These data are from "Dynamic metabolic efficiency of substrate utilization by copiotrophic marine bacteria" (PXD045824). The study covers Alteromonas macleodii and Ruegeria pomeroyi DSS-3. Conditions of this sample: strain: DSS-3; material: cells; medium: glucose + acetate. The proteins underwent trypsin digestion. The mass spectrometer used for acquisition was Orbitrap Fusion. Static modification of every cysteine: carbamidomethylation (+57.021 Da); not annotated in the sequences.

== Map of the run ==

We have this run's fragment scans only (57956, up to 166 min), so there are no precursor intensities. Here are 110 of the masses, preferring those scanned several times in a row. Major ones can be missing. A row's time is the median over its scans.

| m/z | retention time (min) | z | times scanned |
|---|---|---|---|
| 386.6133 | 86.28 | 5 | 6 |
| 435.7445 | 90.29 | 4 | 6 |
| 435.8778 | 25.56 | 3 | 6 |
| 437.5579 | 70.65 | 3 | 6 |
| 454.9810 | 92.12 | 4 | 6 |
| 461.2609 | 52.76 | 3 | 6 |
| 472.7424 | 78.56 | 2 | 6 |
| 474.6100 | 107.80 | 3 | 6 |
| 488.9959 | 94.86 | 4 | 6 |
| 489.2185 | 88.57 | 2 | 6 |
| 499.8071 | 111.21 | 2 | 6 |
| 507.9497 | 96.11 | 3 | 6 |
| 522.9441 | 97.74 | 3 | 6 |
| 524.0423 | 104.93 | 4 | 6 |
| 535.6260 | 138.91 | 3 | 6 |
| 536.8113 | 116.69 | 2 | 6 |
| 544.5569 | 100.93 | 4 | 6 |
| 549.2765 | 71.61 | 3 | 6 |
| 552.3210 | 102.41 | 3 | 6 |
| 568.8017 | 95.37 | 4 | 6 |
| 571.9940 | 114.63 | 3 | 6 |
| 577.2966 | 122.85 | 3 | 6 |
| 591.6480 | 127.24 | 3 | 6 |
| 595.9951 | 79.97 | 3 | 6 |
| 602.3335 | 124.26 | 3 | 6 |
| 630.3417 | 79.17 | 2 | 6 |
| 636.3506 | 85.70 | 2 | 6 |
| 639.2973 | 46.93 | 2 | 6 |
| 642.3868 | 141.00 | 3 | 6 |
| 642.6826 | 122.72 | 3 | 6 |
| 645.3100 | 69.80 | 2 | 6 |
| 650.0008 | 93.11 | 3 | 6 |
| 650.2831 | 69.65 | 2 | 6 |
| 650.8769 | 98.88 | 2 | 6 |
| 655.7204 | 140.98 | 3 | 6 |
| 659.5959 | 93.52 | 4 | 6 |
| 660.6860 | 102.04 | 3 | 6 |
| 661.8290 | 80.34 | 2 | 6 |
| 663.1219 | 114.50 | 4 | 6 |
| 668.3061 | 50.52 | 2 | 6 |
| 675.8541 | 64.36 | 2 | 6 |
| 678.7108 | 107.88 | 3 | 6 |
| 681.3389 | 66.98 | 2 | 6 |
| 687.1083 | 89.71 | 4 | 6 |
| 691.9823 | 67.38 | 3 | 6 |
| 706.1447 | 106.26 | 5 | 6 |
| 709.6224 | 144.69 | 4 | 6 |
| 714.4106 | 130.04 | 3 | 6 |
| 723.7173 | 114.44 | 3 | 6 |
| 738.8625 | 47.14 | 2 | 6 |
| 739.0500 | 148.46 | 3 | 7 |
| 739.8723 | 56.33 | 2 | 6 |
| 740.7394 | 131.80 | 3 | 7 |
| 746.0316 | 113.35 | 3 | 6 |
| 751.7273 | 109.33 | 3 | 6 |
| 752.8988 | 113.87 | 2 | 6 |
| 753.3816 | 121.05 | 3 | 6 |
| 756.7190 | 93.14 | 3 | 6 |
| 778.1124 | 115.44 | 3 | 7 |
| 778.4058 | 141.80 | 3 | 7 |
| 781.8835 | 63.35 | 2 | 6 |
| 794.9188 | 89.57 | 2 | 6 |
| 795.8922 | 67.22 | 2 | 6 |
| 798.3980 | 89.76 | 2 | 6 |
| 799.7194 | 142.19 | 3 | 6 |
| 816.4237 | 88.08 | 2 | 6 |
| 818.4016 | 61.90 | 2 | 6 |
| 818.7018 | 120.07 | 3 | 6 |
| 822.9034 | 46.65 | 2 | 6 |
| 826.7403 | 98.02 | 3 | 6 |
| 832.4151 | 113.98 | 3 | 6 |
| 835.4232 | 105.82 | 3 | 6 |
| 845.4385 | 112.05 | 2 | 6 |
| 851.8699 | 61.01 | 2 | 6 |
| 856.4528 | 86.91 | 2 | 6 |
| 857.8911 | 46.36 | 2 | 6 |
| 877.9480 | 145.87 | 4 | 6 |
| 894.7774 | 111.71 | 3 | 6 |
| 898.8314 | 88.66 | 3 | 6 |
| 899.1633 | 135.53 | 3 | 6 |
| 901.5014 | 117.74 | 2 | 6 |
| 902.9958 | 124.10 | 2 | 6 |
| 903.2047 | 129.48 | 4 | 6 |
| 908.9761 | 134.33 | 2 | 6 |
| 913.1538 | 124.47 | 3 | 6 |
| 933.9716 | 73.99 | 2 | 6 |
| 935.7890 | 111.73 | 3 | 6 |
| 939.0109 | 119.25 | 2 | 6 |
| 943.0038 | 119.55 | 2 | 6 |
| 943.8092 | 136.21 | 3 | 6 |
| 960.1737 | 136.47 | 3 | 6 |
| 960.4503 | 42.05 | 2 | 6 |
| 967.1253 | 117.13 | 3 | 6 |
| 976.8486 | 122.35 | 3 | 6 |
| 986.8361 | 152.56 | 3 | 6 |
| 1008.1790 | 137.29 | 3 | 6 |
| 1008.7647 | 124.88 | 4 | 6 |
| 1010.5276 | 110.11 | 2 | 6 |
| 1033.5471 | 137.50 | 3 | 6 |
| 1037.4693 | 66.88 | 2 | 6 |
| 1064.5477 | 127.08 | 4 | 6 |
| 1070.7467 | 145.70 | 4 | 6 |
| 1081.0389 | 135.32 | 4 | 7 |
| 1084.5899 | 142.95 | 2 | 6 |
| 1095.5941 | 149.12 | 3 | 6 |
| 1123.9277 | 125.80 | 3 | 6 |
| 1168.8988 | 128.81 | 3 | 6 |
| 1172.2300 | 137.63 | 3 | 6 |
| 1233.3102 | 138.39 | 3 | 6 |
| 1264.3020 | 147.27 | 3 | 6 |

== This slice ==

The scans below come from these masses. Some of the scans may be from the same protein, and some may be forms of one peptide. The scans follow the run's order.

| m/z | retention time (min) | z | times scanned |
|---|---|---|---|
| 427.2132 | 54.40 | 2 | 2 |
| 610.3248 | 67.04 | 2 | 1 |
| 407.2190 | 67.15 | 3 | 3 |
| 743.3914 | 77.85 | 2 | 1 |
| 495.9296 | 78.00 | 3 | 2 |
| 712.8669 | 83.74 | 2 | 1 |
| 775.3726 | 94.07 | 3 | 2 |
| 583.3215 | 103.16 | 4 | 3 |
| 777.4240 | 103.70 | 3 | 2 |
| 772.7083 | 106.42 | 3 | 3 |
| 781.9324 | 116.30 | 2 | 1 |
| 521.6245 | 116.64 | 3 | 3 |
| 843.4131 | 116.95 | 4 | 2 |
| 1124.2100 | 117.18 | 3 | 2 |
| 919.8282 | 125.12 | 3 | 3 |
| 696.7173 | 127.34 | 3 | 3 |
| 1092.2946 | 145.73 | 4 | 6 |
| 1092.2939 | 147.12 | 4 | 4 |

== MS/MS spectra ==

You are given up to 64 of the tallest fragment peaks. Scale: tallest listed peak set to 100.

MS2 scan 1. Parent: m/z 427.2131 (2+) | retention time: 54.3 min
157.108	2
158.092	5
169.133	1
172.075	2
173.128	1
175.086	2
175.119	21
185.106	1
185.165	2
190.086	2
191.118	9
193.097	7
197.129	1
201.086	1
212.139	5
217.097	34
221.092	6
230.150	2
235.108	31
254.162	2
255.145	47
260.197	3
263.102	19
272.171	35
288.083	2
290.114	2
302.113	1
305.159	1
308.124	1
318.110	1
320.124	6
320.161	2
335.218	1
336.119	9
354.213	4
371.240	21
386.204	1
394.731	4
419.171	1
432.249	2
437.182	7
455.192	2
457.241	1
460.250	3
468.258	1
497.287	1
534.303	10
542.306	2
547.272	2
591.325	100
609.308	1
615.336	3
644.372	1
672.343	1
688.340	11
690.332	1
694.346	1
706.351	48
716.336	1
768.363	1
Best hit: FDGYVPR (high, 99%)
Protein: Oligopeptide ABC transporter, periplasmic oligopeptide-binding protein (SPO1210, Q5LU48)
Fragment annotation: y1-H2O+ at 157.108; y1-NH3+ at 158.092; internal-VP-CO at 169.133; y1+ at 175.119; internal-GY-CO at 193.097; internal-VP at 197.129; internal-GY at 221.092; a2+ at 235.108; y2-H2O+ at 254.162; y2-NH3+ at 255.145; b2+ at 263.102; y2+ at 272.171; b3-H2O+ at 302.113; b3+ at 320.124; internal-GYV at 320.161; internal-DGY at 336.119; y3-NH3+ at 354.213; y3+ at 371.240; y4+ at 534.303; y5+ at 591.325; y6-H2O+ at 688.340; y6+ at 706.351

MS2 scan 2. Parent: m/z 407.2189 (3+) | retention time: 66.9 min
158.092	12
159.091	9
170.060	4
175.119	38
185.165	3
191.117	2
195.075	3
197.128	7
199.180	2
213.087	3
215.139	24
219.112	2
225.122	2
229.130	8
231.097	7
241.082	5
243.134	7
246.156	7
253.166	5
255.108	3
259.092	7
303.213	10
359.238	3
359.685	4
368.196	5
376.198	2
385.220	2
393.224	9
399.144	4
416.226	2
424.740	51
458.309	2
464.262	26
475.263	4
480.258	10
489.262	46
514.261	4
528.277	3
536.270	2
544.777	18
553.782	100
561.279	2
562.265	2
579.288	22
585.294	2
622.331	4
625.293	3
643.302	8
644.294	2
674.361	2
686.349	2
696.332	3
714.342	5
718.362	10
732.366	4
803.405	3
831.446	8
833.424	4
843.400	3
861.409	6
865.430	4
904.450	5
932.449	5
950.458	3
Best hit: IEELRDAFAR (high, 99%)
Protein: Oligopeptide ABC transporter, periplasmic oligopeptide-binding protein (SPO1210, Q5LU48)
Fragment annotation: y1-NH3+ at 158.092; y1+ at 175.119; internal-AF-CO at 191.117; a2+ at 215.139; internal-AF at 219.112; b2-H2O+ at 225.122; y2-NH3+ at 229.130; internal-EE-CO at 231.097; internal-EE-H2O at 241.082; b2+ at 243.134; y2+ at 246.156; internal-EE at 259.092; y6-NH3++ at 359.685; y6++ at 368.196; y3-NH3+ at 376.198; internal-LRD at 385.220; y3+ at 393.224; y7-NH3++ at 416.226; y7++ at 424.740; y4+ at 464.262; y8-H2O++ at 480.258; y8++ at 489.262; b9-H2O++ at 514.261; internal-EELR at 528.277; y9-H2O++ at 544.777; y9++ at 553.782; y5-H2O+ at 561.279; y5-NH3+ at 562.265; y5+ at 579.288; y6-NH3+ at 718.362; y7-NH3+ at 831.446

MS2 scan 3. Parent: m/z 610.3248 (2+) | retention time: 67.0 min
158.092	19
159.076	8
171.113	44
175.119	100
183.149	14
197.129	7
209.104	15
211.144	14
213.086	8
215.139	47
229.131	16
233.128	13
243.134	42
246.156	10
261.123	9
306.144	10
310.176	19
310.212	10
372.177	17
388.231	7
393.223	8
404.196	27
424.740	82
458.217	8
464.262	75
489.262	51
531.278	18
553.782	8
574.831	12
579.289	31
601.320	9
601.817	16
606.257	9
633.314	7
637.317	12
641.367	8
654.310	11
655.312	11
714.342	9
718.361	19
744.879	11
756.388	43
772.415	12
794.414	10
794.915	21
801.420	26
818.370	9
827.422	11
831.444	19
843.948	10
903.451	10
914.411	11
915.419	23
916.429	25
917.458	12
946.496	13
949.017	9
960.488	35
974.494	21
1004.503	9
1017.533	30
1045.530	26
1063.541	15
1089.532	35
Same neutral mass as scan 2, in a different charge state and at about the same time. Recurring here: that scan's y1+, y2+, y3+, y4+, y5+, y7++, y8++ and y9++.
Best hit: IEELRDAFAR (high, 99%)
Protein: Oligopeptide ABC transporter, periplasmic oligopeptide-binding protein (SPO1210, Q5LU48)
Fragment annotation: y1-NH3+ at 158.092; y1+ at 175.119; a2+ at 215.139; y2-NH3+ at 229.131; b2+ at 243.134; y2+ at 246.156; b3+ at 372.177; y3+ at 393.223; y7++ at 424.740; y4+ at 464.262; y8++ at 489.262; y9++ at 553.782; y5+ at 579.289; prec-H2O++ at 601.320; prec-NH3++ at 601.817; b5+ at 641.367; y6-NH3+ at 718.361; b6+ at 756.388; b7+ at 827.422; y7-NH3+ at 831.444; a8+ at 946.496; y8-NH3+ at 960.488; b8+ at 974.494; a9+ at 1017.533; b9+ at 1045.530; y9-NH3+ at 1089.532
Apparently also in the isolation window: VGIGPSSSHTMGPMVAAAR (3+), giving y4+ at 388.231; y8+ at 772.415; y9+ at 903.451; y10+ at 1004.503

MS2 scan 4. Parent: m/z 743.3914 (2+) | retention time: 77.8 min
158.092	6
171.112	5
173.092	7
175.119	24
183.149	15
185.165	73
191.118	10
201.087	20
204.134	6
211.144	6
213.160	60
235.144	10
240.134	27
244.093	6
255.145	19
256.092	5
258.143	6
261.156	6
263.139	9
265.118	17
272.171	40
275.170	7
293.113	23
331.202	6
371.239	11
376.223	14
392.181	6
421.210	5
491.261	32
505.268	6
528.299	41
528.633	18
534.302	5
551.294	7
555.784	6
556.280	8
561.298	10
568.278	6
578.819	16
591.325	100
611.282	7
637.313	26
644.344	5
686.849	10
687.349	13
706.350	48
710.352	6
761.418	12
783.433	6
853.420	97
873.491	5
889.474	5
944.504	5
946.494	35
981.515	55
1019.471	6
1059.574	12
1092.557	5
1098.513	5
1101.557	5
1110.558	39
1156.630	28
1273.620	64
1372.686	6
Against scan 1, the neutral mass is about 632.36 Da heavier. The peaks in common include scan 1's y1+, y2+, y3+, y4+, y5+ and y6+.
Best hit: IVYEKFDGYVPR (high, 99%)
Protein: Oligopeptide ABC transporter, periplasmic oligopeptide-binding protein (SPO1210, Q5LU48)
Fragment annotation: y1-NH3+ at 158.092; y1+ at 175.119; a2+ at 185.165; b2+ at 213.160; internal-VY-CO at 235.144; internal-EK-H2O at 240.134; y2-NH3+ at 255.145; internal-EK at 258.143; internal-VY at 263.139; internal-YE-CO at 265.118; y2+ at 272.171; internal-YE at 293.113; y3+ at 371.239; b3+ at 376.223; internal-VYE at 392.181; internal-YEK at 421.210; y8++ at 491.261; b4+ at 505.268; y4+ at 534.302; y9++ at 555.784; internal-YEKF at 568.278; y5+ at 591.325; y10++ at 637.313; y11++ at 686.849; y11++ 13C at 687.349; y6+ at 706.350; y7+ at 853.420; y8+ at 981.515; y9-H2O+ at 1092.557; b9-NH3+ at 1098.513; y9+ at 1110.558; y10+ at 1273.620; y11+ at 1372.686
Apparently also in the isolation window: AEMPIGQSIGETVR (2+), giving b2+ at 201.087; y5+ at 561.298; y7+ at 761.418; y8+ at 889.474; y9+ at 946.494; y10+ at 1059.574; y11+ at 1156.630

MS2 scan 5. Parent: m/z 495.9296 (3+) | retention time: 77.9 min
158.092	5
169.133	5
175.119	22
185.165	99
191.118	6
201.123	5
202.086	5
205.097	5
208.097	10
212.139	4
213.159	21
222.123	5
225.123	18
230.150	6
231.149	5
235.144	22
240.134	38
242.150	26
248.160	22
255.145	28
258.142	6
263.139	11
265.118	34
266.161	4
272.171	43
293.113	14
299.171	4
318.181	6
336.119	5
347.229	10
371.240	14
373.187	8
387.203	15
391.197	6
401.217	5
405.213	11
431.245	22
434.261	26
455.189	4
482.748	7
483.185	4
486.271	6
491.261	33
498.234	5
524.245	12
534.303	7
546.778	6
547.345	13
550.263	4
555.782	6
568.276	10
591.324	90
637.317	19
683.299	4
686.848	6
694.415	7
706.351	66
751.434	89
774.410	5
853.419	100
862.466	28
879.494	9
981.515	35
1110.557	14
The same neutral mass as scan 4, in a different charge state and at about the same time. Recurring here: scan 4's y6+, y7+, y8+, y8++, y9+, y9++, y10++ and y11++.
Best hit: IVYEKFDGYVPR (high, 99%)
Protein: Oligopeptide ABC transporter, periplasmic oligopeptide-binding protein (SPO1210, Q5LU48)
Fragment annotation: y1-NH3+ at 158.092; y1+ at 175.119; a2+ at 185.165; b2+ at 213.159; internal-VY-CO at 235.144; y2-NH3+ at 255.145; internal-VY at 263.139; internal-YE-CO at 265.118; y2+ at 272.171; internal-YE at 293.113; internal-DGY at 336.119; y3+ at 371.240; internal-EKF-H2O at 387.203; internal-KFD at 391.197; internal-EKF at 405.213; y8-NH3++ at 482.748; internal-FDGY at 483.185; y8++ at 491.261; y4+ at 534.303; y9-H2O++ at 546.778; y9++ at 555.782; internal-YEKF at 568.276; y5+ at 591.324; y10++ at 637.317; y11++ at 686.848; y6+ at 706.351; y7+ at 853.419; y8+ at 981.515; y9+ at 1110.557
Apparently also in the isolation window: LQGFLSVTK (2+), giving b2+ at 242.150; y2+ at 248.160; b3+ at 299.171; y3+ at 347.229; y4+ at 434.261; y5+ at 547.345; y6+ at 694.415; y7+ at 751.434; y8+ at 879.494

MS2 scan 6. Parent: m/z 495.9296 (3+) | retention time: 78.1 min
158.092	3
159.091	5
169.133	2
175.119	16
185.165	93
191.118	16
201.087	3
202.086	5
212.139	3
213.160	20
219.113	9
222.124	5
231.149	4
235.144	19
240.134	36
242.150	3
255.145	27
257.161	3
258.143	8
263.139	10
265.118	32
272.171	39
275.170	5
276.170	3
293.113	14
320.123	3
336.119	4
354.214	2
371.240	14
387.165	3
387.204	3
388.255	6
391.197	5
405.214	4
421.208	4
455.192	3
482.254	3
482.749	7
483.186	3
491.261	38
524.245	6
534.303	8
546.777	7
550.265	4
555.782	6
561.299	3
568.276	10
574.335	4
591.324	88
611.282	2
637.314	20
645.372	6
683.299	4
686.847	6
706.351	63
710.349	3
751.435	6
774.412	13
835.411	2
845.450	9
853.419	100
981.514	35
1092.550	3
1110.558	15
The same precursor as scan 5 and at about the same time. Recurring here: scan 5's y6+, y7+, y8+, y8++, y9+, y9++, y10++ and y11++.
Best hit: IVYEKFDGYVPR (high, 99%)
Protein: Oligopeptide ABC transporter, periplasmic oligopeptide-binding protein (SPO1210, Q5LU48)
Fragment annotation: y1-NH3+ at 158.092; y1+ at 175.119; a2+ at 185.165; b2+ at 213.160; internal-VY-CO at 235.144; internal-EK-H2O at 240.134; y2-NH3+ at 255.145; internal-EK at 258.143; internal-VY at 263.139; internal-YE-CO at 265.118; y2+ at 272.171; internal-KF at 276.170; internal-YE at 293.113; internal-FDG at 320.123; internal-DGY at 336.119; y3-NH3+ at 354.214; y3+ at 371.240; internal-EKF-H2O at 387.204; internal-KFD at 391.197; internal-EKF at 405.214; internal-YEK at 421.208; y8-H2O++ at 482.254; y8-NH3++ at 482.749; internal-FDGY at 483.186; y8++ at 491.261; y4+ at 534.303; y9-H2O++ at 546.777; y9++ at 555.782; internal-YEKF at 568.276; y5+ at 591.324; y10++ at 637.314; y11++ at 686.847; y6+ at 706.351; y7-H2O+ at 835.411; y7+ at 853.419; y8+ at 981.514; y9-H2O+ at 1092.550; y9+ at 1110.558

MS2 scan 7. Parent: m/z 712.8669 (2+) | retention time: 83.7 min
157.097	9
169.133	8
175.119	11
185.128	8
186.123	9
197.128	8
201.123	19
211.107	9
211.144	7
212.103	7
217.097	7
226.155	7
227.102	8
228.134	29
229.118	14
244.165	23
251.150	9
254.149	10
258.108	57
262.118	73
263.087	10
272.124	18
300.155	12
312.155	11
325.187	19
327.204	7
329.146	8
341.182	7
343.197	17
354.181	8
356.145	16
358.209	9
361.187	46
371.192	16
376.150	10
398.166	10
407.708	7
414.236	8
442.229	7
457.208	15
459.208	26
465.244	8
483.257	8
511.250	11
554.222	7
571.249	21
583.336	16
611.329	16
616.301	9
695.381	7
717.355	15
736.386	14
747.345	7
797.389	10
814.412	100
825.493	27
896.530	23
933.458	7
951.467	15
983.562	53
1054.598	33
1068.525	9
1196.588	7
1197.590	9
Best hit: FNVLHPPFDNPK (high, 99%)
Protein: Oligopeptide ABC transporter, periplasmic oligopeptide-binding protein (SPO1210, Q5LU48)
Fragment annotation: y2-H2O+ at 226.155; y2+ at 244.165; b2+ at 262.118; internal-NVL at 327.204; y3-NH3+ at 341.182; y3+ at 358.209; b3+ at 361.187; y7++ at 407.708; internal-PPFD at 457.208; internal-PPFDN at 571.249; a5+ at 583.336; b5+ at 611.329; y6+ at 717.355; y7-NH3+ at 797.389; y7+ at 814.412; y8-H2O+ at 933.458; y8+ at 951.467
Apparently also in the isolation window: AADLASALPQQIAR (2+), giving y1+ at 175.119; b3+ at 258.108; b4+ at 371.192; b5+ at 442.229; y7+ at 825.493; y8+ at 896.530; y9+ at 983.562; y10+ at 1054.598

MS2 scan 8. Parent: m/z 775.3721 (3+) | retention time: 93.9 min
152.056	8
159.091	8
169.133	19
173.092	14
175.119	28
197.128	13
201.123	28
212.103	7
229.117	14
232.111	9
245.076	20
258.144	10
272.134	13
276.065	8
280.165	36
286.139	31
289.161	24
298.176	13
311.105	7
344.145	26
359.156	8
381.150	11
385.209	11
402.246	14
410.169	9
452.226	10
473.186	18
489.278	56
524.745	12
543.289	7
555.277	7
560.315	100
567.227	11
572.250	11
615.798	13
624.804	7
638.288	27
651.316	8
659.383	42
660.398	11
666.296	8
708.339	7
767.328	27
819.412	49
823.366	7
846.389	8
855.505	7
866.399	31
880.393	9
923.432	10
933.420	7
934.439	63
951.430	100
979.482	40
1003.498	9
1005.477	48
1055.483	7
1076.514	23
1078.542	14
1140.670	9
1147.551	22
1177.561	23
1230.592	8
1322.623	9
Best hit: DGLVWHDGAPVTAADCVASINR (high, 98%)
Protein: Oligopeptide ABC transporter, periplasmic oligopeptide-binding protein (SPO1210, Q5LU48)
Fragment annotation: Imm-W at 159.091; internal-PV-CO at 169.133; internal-TA at 173.092; y1+ at 175.119; internal-PV at 197.128; internal-VT at 201.123; a3+ at 258.144; y2-NH3+ at 272.134; internal-DC at 276.065; internal-PVT-H2O at 280.165; b3+ at 286.139; y2+ at 289.161; internal-PVT at 298.176; internal-TAAD at 359.156; internal-HDGA at 381.150; b4+ at 385.209; y3+ at 402.246; y4+ at 489.278; b10++ at 524.745; y5-NH3+ at 543.289; internal-PVTAAD at 555.277; y5+ at 560.315; b12-H2O++ at 615.798; b12++ at 624.804; b13-H2O++ at 651.316; y6+ at 659.383; b6+ at 708.339; y7+ at 819.412; b7+ at 823.366; b8+ at 880.393; a9+ at 923.432; b9-H2O+ at 933.420; y8+ at 934.439; b9+ at 951.430; y9+ at 1005.477; y10+ at 1076.514; b11+ at 1147.551; y11+ at 1177.561; b12-H2O+ at 1230.592
Apparently also in the isolation window: DIDEVLVEGEGGYR (2+), giving b2+ at 229.117; b3+ at 344.145; y4+ at 452.226; b4+ at 473.186; y6+ at 638.288; y7+ at 767.328; y8+ at 866.399; y9+ at 979.482; y12+ at 1322.623

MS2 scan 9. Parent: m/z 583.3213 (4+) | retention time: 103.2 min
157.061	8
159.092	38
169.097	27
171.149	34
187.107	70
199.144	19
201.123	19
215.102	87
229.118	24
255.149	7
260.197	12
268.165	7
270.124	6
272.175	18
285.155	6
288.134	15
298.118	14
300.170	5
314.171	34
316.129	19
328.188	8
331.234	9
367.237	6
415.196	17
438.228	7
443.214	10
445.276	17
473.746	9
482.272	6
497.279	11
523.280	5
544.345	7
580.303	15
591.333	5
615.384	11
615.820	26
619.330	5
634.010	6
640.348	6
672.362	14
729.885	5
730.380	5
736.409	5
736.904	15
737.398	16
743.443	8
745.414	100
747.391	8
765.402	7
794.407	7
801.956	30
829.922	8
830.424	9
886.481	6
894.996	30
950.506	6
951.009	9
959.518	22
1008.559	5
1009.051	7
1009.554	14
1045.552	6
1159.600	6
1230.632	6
Best hit: VDVVEWLPIRDHQQAVNALK (high, 99%)
Protein: Oligopeptide ABC transporter, periplasmic oligopeptide-binding protein (SPO1210, Q5LU48)
Fragment annotation: Imm-W at 159.092; internal-VV-CO at 171.149; a2+ at 187.107; internal-VV at 199.144; internal-VE-CO at 201.123; b2+ at 215.102; internal-VE at 229.118; y2+ at 260.197; internal-WL-CO at 272.175; internal-AVN at 285.155; internal-EW-CO at 288.134; internal-EW-H2O at 298.118; internal-WL at 300.170; b3+ at 314.171; internal-EW at 316.129; internal-VVE at 328.188; y3+ at 331.234; internal-VEW at 415.196; internal-DVVE at 443.214; y4+ at 445.276; internal-PIRD at 482.272; y13+++ at 497.279; y5+ at 544.345; y6+ at 615.384; internal-PIRDH at 619.330; y11++ at 640.348; b12++ at 730.380; y13-H2O++ at 736.409; y13-NH3++ at 736.904; y7+ at 743.443; y13++ at 745.414; internal-PIRDHQ at 747.391; y14++ at 801.956; y15-NH3++ at 886.481; y15++ at 894.996; y16-H2O++ at 950.506; y16-NH3++ at 951.009; y16++ at 959.518; y9+ at 1008.559; y17++ at 1009.051; y17++ 13C at 1009.554

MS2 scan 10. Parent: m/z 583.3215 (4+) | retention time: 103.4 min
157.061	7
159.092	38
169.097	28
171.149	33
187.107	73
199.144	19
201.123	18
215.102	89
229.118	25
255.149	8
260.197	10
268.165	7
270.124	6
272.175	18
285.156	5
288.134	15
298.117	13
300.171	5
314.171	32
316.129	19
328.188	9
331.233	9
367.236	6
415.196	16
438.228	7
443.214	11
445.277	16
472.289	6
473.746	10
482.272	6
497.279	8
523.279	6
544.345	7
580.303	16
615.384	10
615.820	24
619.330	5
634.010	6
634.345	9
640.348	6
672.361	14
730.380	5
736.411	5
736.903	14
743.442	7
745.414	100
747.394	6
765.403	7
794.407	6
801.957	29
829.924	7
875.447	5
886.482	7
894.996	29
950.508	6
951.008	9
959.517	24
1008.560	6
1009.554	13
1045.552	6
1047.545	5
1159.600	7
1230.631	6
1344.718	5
The same precursor as scan 9 and at about the same time. Shared peaks include that scan's y7+, y9+, y11++, y13++, y13+++, y14++, y15++ and y16++.
Best hit: VDVVEWLPIRDHQQAVNALK (high, 99%)
Protein: Oligopeptide ABC transporter, periplasmic oligopeptide-binding protein (SPO1210, Q5LU48)
Fragment annotation: Imm-W at 159.092; internal-VV-CO at 171.149; a2+ at 187.107; internal-VV at 199.144; internal-VE-CO at 201.123; b2+ at 215.102; internal-VE at 229.118; y2+ at 260.197; internal-WL-CO at 272.175; internal-AVN at 285.156; internal-EW-CO at 288.134; internal-EW-H2O at 298.117; internal-WL at 300.171; b3+ at 314.171; internal-EW at 316.129; internal-VVE at 328.188; y3+ at 331.233; internal-VEW at 415.196; internal-DVVE at 443.214; y4+ at 445.277; internal-PIRD at 482.272; y13+++ at 497.279; y5+ at 544.345; y6+ at 615.384; internal-PIRDH at 619.330; y11++ at 640.348; y13-H2O++ at 736.411; y13-NH3++ at 736.903; y7+ at 743.442; y13++ at 745.414; internal-PIRDHQ at 747.394; y14++ at 801.957; y15-NH3++ at 886.482; y15++ at 894.996; y16-H2O++ at 950.508; y16-NH3++ at 951.008; y16++ at 959.517; y9+ at 1008.560

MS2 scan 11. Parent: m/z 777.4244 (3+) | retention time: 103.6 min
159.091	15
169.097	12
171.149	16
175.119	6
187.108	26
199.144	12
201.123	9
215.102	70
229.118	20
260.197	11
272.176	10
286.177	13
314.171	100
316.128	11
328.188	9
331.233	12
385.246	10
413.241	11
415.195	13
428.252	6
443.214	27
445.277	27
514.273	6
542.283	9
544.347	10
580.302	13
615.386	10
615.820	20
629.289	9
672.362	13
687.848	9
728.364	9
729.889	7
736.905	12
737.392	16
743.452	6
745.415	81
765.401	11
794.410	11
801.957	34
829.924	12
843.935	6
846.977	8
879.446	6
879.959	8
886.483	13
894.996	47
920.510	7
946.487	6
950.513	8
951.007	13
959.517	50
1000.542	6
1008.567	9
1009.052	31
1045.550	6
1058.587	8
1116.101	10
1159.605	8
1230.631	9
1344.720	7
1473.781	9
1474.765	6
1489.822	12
Same neutral mass as scan 9, in a different charge state and at about the same time. Recurring here: scan 9's y5+, y6+, y9+, y13++, y14++, y15++, y16++ and y17++.
Best hit: VDVVEWLPIRDHQQAVNALK (high, 99%)
Protein: Oligopeptide ABC transporter, periplasmic oligopeptide-binding protein (SPO1210, Q5LU48)
Fragment annotation: Imm-W at 159.091; internal-VV-CO at 171.149; a2+ at 187.108; internal-VV at 199.144; internal-VE-CO at 201.123; b2+ at 215.102; internal-VE at 229.118; y2+ at 260.197; a3+ at 286.177; b3+ at 314.171; internal-EW at 316.128; internal-VVE at 328.188; y3+ at 331.233; a4+ at 385.246; b4+ at 413.241; internal-VEW at 415.195; y4-NH3+ at 428.252; internal-DVVE at 443.214; y4+ at 445.277; b5+ at 542.283; y5+ at 544.347; y6+ at 615.386; b6+ at 728.364; y13-NH3++ at 736.905; y13++ at 745.415; b13++ at 794.410; y14++ at 801.957; y15-NH3++ at 886.483; y15++ at 894.996; y16-H2O++ at 950.513; y16-NH3++ at 951.007; y16++ at 959.517; y17-NH3++ at 1000.542; y9+ at 1008.567; y17++ at 1009.052; y18++ at 1058.587; y19++ at 1116.101; y13+ at 1489.822

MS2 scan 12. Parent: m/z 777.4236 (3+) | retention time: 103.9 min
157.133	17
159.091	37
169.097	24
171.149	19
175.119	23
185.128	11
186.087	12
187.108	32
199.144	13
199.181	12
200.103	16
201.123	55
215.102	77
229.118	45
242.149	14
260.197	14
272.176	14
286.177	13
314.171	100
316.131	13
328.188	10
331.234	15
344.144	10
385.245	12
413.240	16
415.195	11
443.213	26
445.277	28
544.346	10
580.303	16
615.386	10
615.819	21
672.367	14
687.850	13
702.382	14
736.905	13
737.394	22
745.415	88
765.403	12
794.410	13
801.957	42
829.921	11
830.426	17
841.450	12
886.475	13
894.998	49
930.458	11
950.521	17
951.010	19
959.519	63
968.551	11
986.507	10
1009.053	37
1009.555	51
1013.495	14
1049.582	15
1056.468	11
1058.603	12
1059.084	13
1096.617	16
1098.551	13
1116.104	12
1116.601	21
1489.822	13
Same precursor as scan 11 and at about the same time. Shared peaks include scan 11's y6+, y13+, y13++, y14++, y15++, y16++, y17++ and y19++.
Best hit: VDVVEWLPIRDHQQAVNALK (high, 99%)
Protein: Oligopeptide ABC transporter, periplasmic oligopeptide-binding protein (SPO1210, Q5LU48)
Fragment annotation: internal-AL-CO at 157.133; Imm-W at 159.091; internal-VV-CO at 171.149; internal-AL at 185.128; internal-NA at 186.087; a2+ at 187.108; internal-VV at 199.144; internal-QA at 200.103; internal-VE-CO at 201.123; b2+ at 215.102; internal-VE at 229.118; y2+ at 260.197; a3+ at 286.177; b3+ at 314.171; internal-EW at 316.131; internal-VVE at 328.188; y3+ at 331.234; a4+ at 385.245; b4+ at 413.240; internal-VEW at 415.195; internal-DVVE at 443.213; y4+ at 445.277; y5+ at 544.346; y6+ at 615.386; y13-NH3++ at 736.905; y13++ at 745.415; y14++ at 801.957; b7+ at 841.450; y15++ at 894.998; y16-H2O++ at 950.521; y16-NH3++ at 951.010; y16++ at 959.519; y17++ at 1009.053; y17++ 13C at 1009.555; y18-H2O++ at 1049.582; y19++ at 1116.104; y19++ 13C at 1116.601; y13+ at 1489.822

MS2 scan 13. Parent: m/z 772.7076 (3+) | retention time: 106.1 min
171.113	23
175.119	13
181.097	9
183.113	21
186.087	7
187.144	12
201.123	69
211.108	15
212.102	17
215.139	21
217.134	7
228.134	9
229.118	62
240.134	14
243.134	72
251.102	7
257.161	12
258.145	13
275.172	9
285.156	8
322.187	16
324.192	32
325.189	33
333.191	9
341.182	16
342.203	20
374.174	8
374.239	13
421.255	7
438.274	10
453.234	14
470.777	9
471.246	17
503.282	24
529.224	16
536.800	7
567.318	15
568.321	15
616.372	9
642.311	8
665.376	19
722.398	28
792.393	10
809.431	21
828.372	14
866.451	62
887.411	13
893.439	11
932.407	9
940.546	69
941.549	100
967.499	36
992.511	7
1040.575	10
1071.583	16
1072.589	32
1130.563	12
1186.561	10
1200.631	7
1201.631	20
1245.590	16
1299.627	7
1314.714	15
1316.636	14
Best hit: VASTPSSEQIADYTGSGPFVFR (high, 99%)
Protein: Oligopeptide ABC transporter, periplasmic oligopeptide-binding protein (SPO1210, Q5LU48)
Fragment annotation: b2+ at 171.113; y1+ at 175.119; b3-H2O+ at 240.134; b3+ at 258.145; y2+ at 322.187; y5++ at 333.191; b4-H2O+ at 341.182; y3+ at 421.255; internal-PSSEQ at 529.224; y4+ at 568.321; internal-PSSEQI at 642.311; y5+ at 665.376; y6+ at 722.398; y7+ at 809.431; y8+ at 866.451; b9+ at 887.411; y9+ at 967.499; y10+ at 1130.563; b12+ at 1186.561; y11+ at 1245.590; y12+ at 1316.636
Apparently also in the isolation window: EVLEMPNLIEVQK (2+), giving b2+ at 229.118; y2+ at 275.172; b3+ at 342.203; y3+ at 374.239; b4+ at 471.246; y4+ at 503.282; y8+ at 940.546; y9+ at 1071.583; y10+ at 1200.631

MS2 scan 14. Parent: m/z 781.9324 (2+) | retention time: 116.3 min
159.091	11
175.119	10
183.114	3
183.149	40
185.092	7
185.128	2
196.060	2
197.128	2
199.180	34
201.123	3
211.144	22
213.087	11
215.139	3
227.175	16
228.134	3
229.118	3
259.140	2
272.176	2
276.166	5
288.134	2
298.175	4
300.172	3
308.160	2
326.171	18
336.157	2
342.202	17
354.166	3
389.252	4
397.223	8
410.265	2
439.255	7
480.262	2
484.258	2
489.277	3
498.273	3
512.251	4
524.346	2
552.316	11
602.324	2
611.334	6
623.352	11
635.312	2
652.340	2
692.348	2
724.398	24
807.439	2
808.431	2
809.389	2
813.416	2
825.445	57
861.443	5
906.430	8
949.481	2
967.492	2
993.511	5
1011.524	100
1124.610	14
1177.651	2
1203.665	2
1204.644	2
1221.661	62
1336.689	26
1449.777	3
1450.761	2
Best hit: ILDPIWTTAYITR (high, 99%)
Protein: Oligopeptide ABC transporter, periplasmic oligopeptide-binding protein (SPO1210, Q5LU48)
Fragment annotation: Imm-W at 159.091; y1+ at 175.119; internal-PI-CO at 183.149; internal-DP-CO at 185.092; internal-IT-H2O at 197.128; a2+ at 199.180; internal-LD-CO at 201.123; internal-PI at 211.144; internal-DP at 213.087; internal-IT at 215.139; b2+ at 227.175; internal-LD at 229.118; y2-NH3+ at 259.140; internal-IW-CO at 272.176; y2+ at 276.166; internal-WT at 288.134; internal-IW at 300.172; internal-LDP at 326.171; internal-TAY at 336.157; b3+ at 342.202; y3+ at 389.252; internal-PIW at 397.223; b4+ at 439.255; internal-PIWT at 498.273; internal-DPIW at 512.251; y4+ at 552.316; y10-H2O++ at 602.324; y10++ at 611.334; y5+ at 623.352; y6+ at 724.398; y7-H2O+ at 807.439; y7+ at 825.445; y8-H2O+ at 993.511; y8+ at 1011.524; y9+ at 1124.610; y10-NH3+ at 1204.644; y10+ at 1221.661; y11+ at 1336.689; y12+ at 1449.777

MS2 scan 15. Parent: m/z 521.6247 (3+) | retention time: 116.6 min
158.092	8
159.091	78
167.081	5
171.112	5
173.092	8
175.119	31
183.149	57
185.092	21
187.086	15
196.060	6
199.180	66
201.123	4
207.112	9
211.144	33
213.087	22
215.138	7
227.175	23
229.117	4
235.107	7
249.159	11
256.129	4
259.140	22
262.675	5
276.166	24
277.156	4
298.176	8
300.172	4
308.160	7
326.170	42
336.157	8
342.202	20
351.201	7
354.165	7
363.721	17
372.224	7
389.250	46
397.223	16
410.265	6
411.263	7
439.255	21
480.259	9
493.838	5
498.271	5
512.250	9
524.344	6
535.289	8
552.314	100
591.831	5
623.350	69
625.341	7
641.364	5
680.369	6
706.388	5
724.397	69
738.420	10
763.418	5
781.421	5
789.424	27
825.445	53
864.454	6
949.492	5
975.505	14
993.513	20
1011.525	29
The same neutral mass as scan 14, in a different charge state and at about the same time. The peaks in common include that scan's y1+, y2+, y3+, y4+, y5+, y6+, y7+ and y8+.
Best hit: ILDPIWTTAYITR (high, 99%)
Protein: Oligopeptide ABC transporter, periplasmic oligopeptide-binding protein (SPO1210, Q5LU48)
Fragment annotation: y1-NH3+ at 158.092; Imm-W at 159.091; internal-TA at 173.092; y1+ at 175.119; internal-PI-CO at 183.149; internal-DP-CO at 185.092; a2+ at 199.180; internal-LD-CO at 201.123; internal-AY-CO at 207.112; internal-PI at 211.144; internal-DP at 213.087; internal-IT at 215.138; b2+ at 227.175; internal-LD at 229.117; internal-AY at 235.107; internal-YI-CO at 249.159; y2-NH3+ at 259.140; y2+ at 276.166; internal-YI at 277.156; internal-IW at 300.172; internal-LDP at 326.170; internal-TAY at 336.157; b3+ at 342.202; y3-NH3+ at 372.224; y3+ at 389.250; internal-PIW at 397.223; a4+ at 411.263; b4+ at 439.255; internal-PIWT at 498.271; internal-DPIW at 512.250; y4-NH3+ at 535.289; y4+ at 552.314; y5+ at 623.350; y6-H2O+ at 706.388; y6+ at 724.397; b6+ at 738.420; y7+ at 825.445; y8-H2O+ at 993.513; y8+ at 1011.525

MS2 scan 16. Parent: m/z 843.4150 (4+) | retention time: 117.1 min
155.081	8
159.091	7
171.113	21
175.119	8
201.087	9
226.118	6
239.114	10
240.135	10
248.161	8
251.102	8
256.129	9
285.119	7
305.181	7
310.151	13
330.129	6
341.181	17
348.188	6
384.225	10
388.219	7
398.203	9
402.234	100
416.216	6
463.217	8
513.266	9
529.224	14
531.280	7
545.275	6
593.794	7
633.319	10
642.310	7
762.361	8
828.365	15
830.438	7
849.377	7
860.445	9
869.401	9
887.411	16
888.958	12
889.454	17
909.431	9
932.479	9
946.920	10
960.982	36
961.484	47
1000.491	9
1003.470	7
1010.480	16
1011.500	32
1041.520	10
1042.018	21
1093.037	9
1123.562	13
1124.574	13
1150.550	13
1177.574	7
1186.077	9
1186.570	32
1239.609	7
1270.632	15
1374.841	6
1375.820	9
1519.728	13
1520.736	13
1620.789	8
Against scan 13, the neutral mass is about 1054.53 Da heavier. The peaks in common include that scan's b2+, b9+ and b12+. Moved by the same mass, divided by the ion's charge: that scan's y5++ to 860.445 (y14++ here).
Best hit: VASTPSSEQIADYTGSGPFVFRQDLWEPGTK (high, 99%)
Protein: Oligopeptide ABC transporter, periplasmic oligopeptide-binding protein (SPO1210, Q5LU48)
Fragment annotation: internal-GP at 155.081; Imm-W at 159.091; b2+ at 171.113; b3-H2O+ at 240.135; y2+ at 248.161; internal-PGT at 256.129; y3+ at 305.181; b4-H2O+ at 341.181; y4-H2O+ at 384.225; y4+ at 402.234; internal-IADY at 463.217; y5-H2O+ at 513.266; internal-PSSEQ at 529.224; y5+ at 531.280; internal-PSSEQI at 642.310; y7+ at 830.438; y14++ at 860.445; b9-H2O+ at 869.401; b9+ at 887.411; y15++ at 888.958; y15++ 13C at 889.454; y16++ at 932.479; y17++ at 960.982; y17++ 13C at 961.484; b10+ at 1000.491; y18++ at 1011.500; y19++ at 1093.037; y20++ at 1150.550; y21++ at 1186.077; b12+ at 1186.570

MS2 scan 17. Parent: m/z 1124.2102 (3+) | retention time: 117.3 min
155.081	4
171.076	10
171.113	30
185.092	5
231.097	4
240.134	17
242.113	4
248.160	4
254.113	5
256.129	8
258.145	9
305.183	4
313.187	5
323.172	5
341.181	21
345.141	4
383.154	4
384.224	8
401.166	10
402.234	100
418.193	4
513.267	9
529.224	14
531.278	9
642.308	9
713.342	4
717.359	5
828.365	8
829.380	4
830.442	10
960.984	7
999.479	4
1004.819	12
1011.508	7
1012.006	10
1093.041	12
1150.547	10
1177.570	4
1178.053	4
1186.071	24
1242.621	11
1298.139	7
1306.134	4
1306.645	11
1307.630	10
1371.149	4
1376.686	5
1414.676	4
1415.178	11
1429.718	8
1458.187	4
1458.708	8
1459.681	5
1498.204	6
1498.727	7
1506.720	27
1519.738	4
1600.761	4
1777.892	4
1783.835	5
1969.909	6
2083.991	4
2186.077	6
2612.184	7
Same neutral mass as scan 16, in a different charge state and at about the same time. The peaks in common include that scan's y4+, y5+, y7+, y17++, y18++, y19++, y20++ and y21++.
Best hit: VASTPSSEQIADYTGSGPFVFRQDLWEPGTK (high, 99%)
Protein: Oligopeptide ABC transporter, periplasmic oligopeptide-binding protein (SPO1210, Q5LU48)
Fragment annotation: internal-GP at 155.081; b2+ at 171.113; internal-PS at 185.092; b3-H2O+ at 240.134; internal-SGP at 242.113; y2+ at 248.160; internal-PGT at 256.129; b3+ at 258.145; y3+ at 305.183; internal-QIA at 313.187; b4-H2O+ at 341.181; internal-SEQ at 345.141; y4-H2O+ at 384.224; internal-PSSE at 401.166; y4+ at 402.234; y5-H2O+ at 513.267; internal-PSSEQ at 529.224; y5+ at 531.278; internal-PSSEQI at 642.308; y6+ at 717.359; y7+ at 830.442; y17++ at 960.984; y18++ at 1011.508; y18++ 13C at 1012.006; y19++ at 1093.041; y20++ at 1150.547; y21-NH3++ at 1177.570; y21++ at 1186.071; y22++ at 1242.621; y23-NH3++ at 1298.139; y23++ at 1306.645; y24++ at 1371.149; y11+ at 1376.686; y25++ at 1414.676; y25++ 13C at 1415.178; y26++ at 1458.187; y27-NH3++ at 1498.204; y27++ at 1506.720; y29++ at 1600.761

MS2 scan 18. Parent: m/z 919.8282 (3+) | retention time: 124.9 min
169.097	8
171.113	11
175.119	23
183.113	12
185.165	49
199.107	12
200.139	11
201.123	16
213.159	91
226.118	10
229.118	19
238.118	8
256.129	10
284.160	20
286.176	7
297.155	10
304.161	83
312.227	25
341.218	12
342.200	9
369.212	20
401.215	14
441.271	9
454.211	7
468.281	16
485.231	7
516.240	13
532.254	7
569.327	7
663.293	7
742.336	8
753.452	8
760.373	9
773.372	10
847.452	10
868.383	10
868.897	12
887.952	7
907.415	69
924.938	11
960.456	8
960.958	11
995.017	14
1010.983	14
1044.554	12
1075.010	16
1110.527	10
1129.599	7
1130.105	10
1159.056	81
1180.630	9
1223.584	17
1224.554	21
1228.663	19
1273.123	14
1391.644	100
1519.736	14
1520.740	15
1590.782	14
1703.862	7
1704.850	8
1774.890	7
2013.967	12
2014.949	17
Best hit: LSTPTGLVTLALAKPSSNVPFMMPER (high, 99%)
Protein: Oligopeptide ABC transporter, periplasmic oligopeptide-binding protein (SPO1210, Q5LU48)
Fragment annotation: internal-GL at 171.113; y1+ at 175.119; b2-H2O+ at 183.113; internal-TP at 199.107; internal-AK at 200.139; b2+ at 201.123; internal-PTG-H2O at 238.118; internal-PTG at 256.129; b3-H2O+ at 284.160; internal-TLA at 286.176; y2+ at 304.161; internal-PTGL at 369.212; y3+ at 401.215; y7++ at 454.211; internal-PTGLV at 468.281; y4+ at 532.254; internal-PTGLVT at 569.327; y5+ at 663.293; y13++ at 760.373; y16++ at 887.952; y7+ at 907.415; y18++ at 995.017; y19++ at 1044.554; y21++ at 1129.599; y21++ 13C at 1130.105; y23++ at 1228.663; y12+ at 1391.644; y13+ at 1519.736; y13+ 13C at 1520.740; y14+ at 1590.782; y15+ at 1703.862; y16+ at 1774.890
Apparently also in the isolation window: VLVEPAGATALAALMCGAYRPEPDER (3+), giving b2+ at 213.159; b3+ at 312.227; b4+ at 441.271; y4+ at 516.240; y6+ at 742.336

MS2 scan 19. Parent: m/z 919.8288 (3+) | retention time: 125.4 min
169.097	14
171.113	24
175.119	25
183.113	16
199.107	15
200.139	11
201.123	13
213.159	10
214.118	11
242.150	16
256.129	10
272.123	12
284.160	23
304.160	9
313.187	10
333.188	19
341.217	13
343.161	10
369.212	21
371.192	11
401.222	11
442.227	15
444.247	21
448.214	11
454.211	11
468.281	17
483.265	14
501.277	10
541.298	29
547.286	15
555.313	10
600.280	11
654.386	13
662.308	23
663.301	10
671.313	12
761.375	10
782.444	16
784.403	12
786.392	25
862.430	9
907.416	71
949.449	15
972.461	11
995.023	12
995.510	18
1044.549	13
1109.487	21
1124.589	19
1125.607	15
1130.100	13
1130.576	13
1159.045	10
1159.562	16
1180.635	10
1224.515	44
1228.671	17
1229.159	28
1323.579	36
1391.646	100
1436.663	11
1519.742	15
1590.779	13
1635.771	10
Same precursor as scan 18. The peaks in common include that scan's y7+, y7++, y12+, y13+, y14+, y18++, y19++ and y23++.
Best hit: LSTPTGLVTLALAKPSSNVPFMMPER (fairly high, 90%)
Protein: Oligopeptide ABC transporter, periplasmic oligopeptide-binding protein (SPO1210, Q5LU48)
Fragment annotation: y1+ at 175.119; b2-H2O+ at 183.113; b2+ at 201.123; internal-PTG at 256.129; internal-PSS at 272.123; b3-H2O+ at 284.160; y2+ at 304.160; internal-KPS at 313.187; internal-PTGL at 369.212; y3+ at 401.222; y7++ at 454.211; internal-PTGLV at 468.281; y5+ at 663.301; y7+ at 907.416; y18++ at 995.023; y19++ at 1044.549; y23++ at 1228.671; y12+ at 1391.646; y13+ at 1519.742; y14+ at 1590.779

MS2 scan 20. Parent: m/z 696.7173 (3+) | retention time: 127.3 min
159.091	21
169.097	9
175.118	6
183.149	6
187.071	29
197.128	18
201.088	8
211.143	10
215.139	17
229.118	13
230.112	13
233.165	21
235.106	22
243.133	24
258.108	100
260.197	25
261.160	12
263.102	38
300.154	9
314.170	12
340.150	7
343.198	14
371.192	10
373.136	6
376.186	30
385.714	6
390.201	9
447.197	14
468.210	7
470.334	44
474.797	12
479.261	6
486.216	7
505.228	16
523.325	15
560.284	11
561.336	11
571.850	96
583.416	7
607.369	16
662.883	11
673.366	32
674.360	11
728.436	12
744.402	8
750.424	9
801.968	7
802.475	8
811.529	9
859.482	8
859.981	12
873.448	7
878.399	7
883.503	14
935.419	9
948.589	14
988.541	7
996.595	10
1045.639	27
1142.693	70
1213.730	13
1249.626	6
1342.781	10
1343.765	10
Best hit: AGEIDFIEAPPHDLLPLLK (high, 99%)
Protein: Oligopeptide ABC transporter, periplasmic oligopeptide-binding protein (SPO1210, Q5LU48)
Fragment annotation: internal-AP at 169.097; internal-LP-CO at 183.149; internal-GE at 187.071; internal-EA at 201.088; internal-LP at 211.143; internal-EI-CO at 215.139; internal-ID at 229.118; a3+ at 230.112; internal-FI-CO at 233.165; internal-DF-CO at 235.106; internal-EI at 243.133; b3+ at 258.108; y2+ at 260.197; internal-FI at 261.160; internal-DF at 263.102; internal-GEI at 300.154; internal-IEA at 314.170; a4+ at 343.198; b4+ at 371.192; internal-IDF at 376.186; internal-FIE at 390.201; internal-PPHD at 447.197; b5-H2O+ at 468.210; y4+ at 470.334; y8++ at 474.797; internal-HDLL at 479.261; b5+ at 486.216; internal-EIDF at 505.228; y9++ at 523.325; internal-PPHDL at 560.284; y10++ at 571.850; y5+ at 583.416; y11++ at 607.369; y12-H2O++ at 662.883; internal-PPHDLL at 673.366; y13++ at 728.436; y14++ at 801.968; y14++ 13C at 802.475; y7+ at 811.529; y15++ at 859.482; y15++ 13C at 859.981; y8+ at 948.589; y9+ at 1045.639; y10+ at 1142.693; y11+ at 1213.730; y12+ at 1342.781

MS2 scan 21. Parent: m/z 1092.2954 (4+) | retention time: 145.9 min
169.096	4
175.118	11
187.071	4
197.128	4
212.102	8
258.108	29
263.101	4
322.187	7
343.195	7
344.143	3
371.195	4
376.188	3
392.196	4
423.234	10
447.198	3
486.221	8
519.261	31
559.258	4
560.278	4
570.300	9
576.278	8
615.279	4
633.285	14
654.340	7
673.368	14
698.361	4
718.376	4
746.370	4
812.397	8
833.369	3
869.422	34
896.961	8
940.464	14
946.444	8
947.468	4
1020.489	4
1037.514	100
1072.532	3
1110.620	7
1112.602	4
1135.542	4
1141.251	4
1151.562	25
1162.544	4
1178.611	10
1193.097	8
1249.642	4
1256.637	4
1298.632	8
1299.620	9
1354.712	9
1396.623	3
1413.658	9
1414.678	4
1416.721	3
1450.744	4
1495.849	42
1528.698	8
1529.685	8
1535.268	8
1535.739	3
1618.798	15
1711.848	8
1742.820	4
Against scan 20, the neutral mass is about 2278.02 Da heavier. The peaks in common include that scan's b3+, b4+ and b5+.
Best hit: AGEIDFIEAPPHDLLPLLKDDPNITLDDFNPAGNQFTFR (high, 99%)
Protein: Oligopeptide ABC transporter, periplasmic oligopeptide-binding protein (SPO1210, Q5LU48)
Fragment annotation: internal-AP at 169.096; y1+ at 175.118; internal-GE at 187.071; internal-PN at 212.102; b3+ at 258.108; internal-DF at 263.101; y2+ at 322.187; a4+ at 343.195; internal-LDD at 344.143; b4+ at 371.195; internal-IDF at 376.188; y3+ at 423.234; internal-PPHD at 447.198; b5+ at 486.221; y9++ at 519.261; internal-PPHDL at 560.278; y4+ at 570.300; y10++ at 576.278; b6-H2O+ at 615.279; b6+ at 633.285; internal-PNITLD at 654.340; internal-PPHDLL at 673.368; y5+ at 698.361; a7+ at 718.376; b7+ at 746.370; y6+ at 812.397; y7+ at 869.422; y8+ at 940.464; b9+ at 946.444; y9-NH3+ at 1020.489; y9+ at 1037.514; b29+++ at 1072.532; y10+ at 1151.562; y11+ at 1298.632; b25-NH3++ at 1354.712; y12-NH3+ at 1396.623; y12+ at 1413.658; y13+ at 1528.698; b15+ at 1618.798; y15+ at 1742.820

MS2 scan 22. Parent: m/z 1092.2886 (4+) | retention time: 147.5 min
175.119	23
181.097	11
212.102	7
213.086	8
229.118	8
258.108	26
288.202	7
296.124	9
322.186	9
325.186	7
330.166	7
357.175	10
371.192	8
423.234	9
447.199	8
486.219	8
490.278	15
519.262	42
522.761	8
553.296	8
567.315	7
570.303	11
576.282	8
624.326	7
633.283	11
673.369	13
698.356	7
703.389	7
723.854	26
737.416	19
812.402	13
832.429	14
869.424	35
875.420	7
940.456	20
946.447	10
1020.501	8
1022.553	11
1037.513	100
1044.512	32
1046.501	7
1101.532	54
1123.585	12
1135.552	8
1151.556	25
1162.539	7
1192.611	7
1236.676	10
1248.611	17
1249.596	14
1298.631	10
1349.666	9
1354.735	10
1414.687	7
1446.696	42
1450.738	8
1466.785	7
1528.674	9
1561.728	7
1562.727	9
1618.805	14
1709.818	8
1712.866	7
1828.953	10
The same precursor as scan 21, but 2 min later. Recurring here: scan 21's y7+, y8+, y9+, y9++, y10+, y10++, y11+ and y13+.
Best hit: AGEIDFIEAPPHDLLPLLKDDPNITLDDFNPAGNQFTFR (fairly high, 90%)
Protein: Oligopeptide ABC transporter, periplasmic oligopeptide-binding protein (SPO1210, Q5LU48)
Fragment annotation: y1+ at 175.119; internal-PN at 212.102; internal-DP at 213.086; internal-ID at 229.118; b3+ at 258.108; y2+ at 322.186; internal-PNI at 325.186; internal-TLD at 330.166; b4+ at 371.192; y3+ at 423.234; internal-PPHD at 447.199; b5+ at 486.219; y9++ at 519.262; y4+ at 570.303; y10++ at 576.282; b6+ at 633.283; internal-PPHDLL at 673.369; y5+ at 698.356; y6+ at 812.402; y7+ at 869.424; b8+ at 875.420; y8+ at 940.456; b9+ at 946.447; y9+ at 1037.513; y10+ at 1151.556; y11+ at 1298.631; y13+ at 1528.674; b15+ at 1618.805; b17+ at 1828.953

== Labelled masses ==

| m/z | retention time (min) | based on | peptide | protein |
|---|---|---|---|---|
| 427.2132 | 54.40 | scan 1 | FDGYVPR | Oligopeptide ABC transporter, periplasmic oligopeptide-binding protein (Q5LU48) |
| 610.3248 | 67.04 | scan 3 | IEELRDAFAR | Oligopeptide ABC transporter, periplasmic oligopeptide-binding protein (Q5LU48) |
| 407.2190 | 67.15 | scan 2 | IEELRDAFAR | Oligopeptide ABC transporter, periplasmic oligopeptide-binding protein (Q5LU48) |
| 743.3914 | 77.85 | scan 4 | IVYEKFDGYVPR | Oligopeptide ABC transporter, periplasmic oligopeptide-binding protein (Q5LU48) |
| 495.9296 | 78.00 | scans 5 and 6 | IVYEKFDGYVPR | Oligopeptide ABC transporter, periplasmic oligopeptide-binding protein (Q5LU48) |
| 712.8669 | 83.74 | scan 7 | FNVLHPPFDNPK | Oligopeptide ABC transporter, periplasmic oligopeptide-binding protein (Q5LU48) |
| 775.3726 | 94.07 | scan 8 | DGLVWHDGAPVTAADCVASINR | Oligopeptide ABC transporter, periplasmic oligopeptide-binding protein (Q5LU48) |
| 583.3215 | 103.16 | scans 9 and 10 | VDVVEWLPIRDHQQAVNALK | Oligopeptide ABC transporter, periplasmic oligopeptide-binding protein (Q5LU48) |
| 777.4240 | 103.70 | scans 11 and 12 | VDVVEWLPIRDHQQAVNALK | Oligopeptide ABC transporter, periplasmic oligopeptide-binding protein (Q5LU48) |
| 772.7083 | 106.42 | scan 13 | VASTPSSEQIADYTGSGPFVFR | Oligopeptide ABC transporter, periplasmic oligopeptide-binding protein (Q5LU48) |
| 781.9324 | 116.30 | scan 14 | ILDPIWTTAYITR | Oligopeptide ABC transporter, periplasmic oligopeptide-binding protein (Q5LU48) |
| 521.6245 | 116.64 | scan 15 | ILDPIWTTAYITR | Oligopeptide ABC transporter, periplasmic oligopeptide-binding protein (Q5LU48) |
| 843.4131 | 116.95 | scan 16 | VASTPSSEQIADYTGSGPFVFRQDLWEPGTK | Oligopeptide ABC transporter, periplasmic oligopeptide-binding protein (Q5LU48) |
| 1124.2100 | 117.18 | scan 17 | VASTPSSEQIADYTGSGPFVFRQDLWEPGTK | Oligopeptide ABC transporter, periplasmic oligopeptide-binding protein (Q5LU48) |
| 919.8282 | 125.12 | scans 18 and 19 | LSTPTGLVTLALAKPSSNVPFMMPER | Oligopeptide ABC transporter, periplasmic oligopeptide-binding protein (Q5LU48) |
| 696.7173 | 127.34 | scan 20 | AGEIDFIEAPPHDLLPLLK | Oligopeptide ABC transporter, periplasmic oligopeptide-binding protein (Q5LU48) |
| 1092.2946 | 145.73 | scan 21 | AGEIDFIEAPPHDLLPLLKDDPNITLDDFNPAGNQFTFR | Oligopeptide ABC transporter, periplasmic oligopeptide-binding protein (Q5LU48) |
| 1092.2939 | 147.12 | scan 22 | AGEIDFIEAPPHDLLPLLKDDPNITLDDFNPAGNQFTFR | Oligopeptide ABC transporter, periplasmic oligopeptide-binding protein (Q5LU48) |

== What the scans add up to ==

- Scans 1, 2, 3, 4, 5, 6, 7, 8, 9, 10, 11, 12, 13, 14, 15, 16, 17, 18, 19, 20, 21 and 22: 12 peptides of Oligopeptide ABC transporter, periplasmic oligopeptide-binding protein (SPO1210, Q5LU48). These scans cover residues 46-58, 100-121, 151-219, 234-304 and 465-474 of its 531 residues.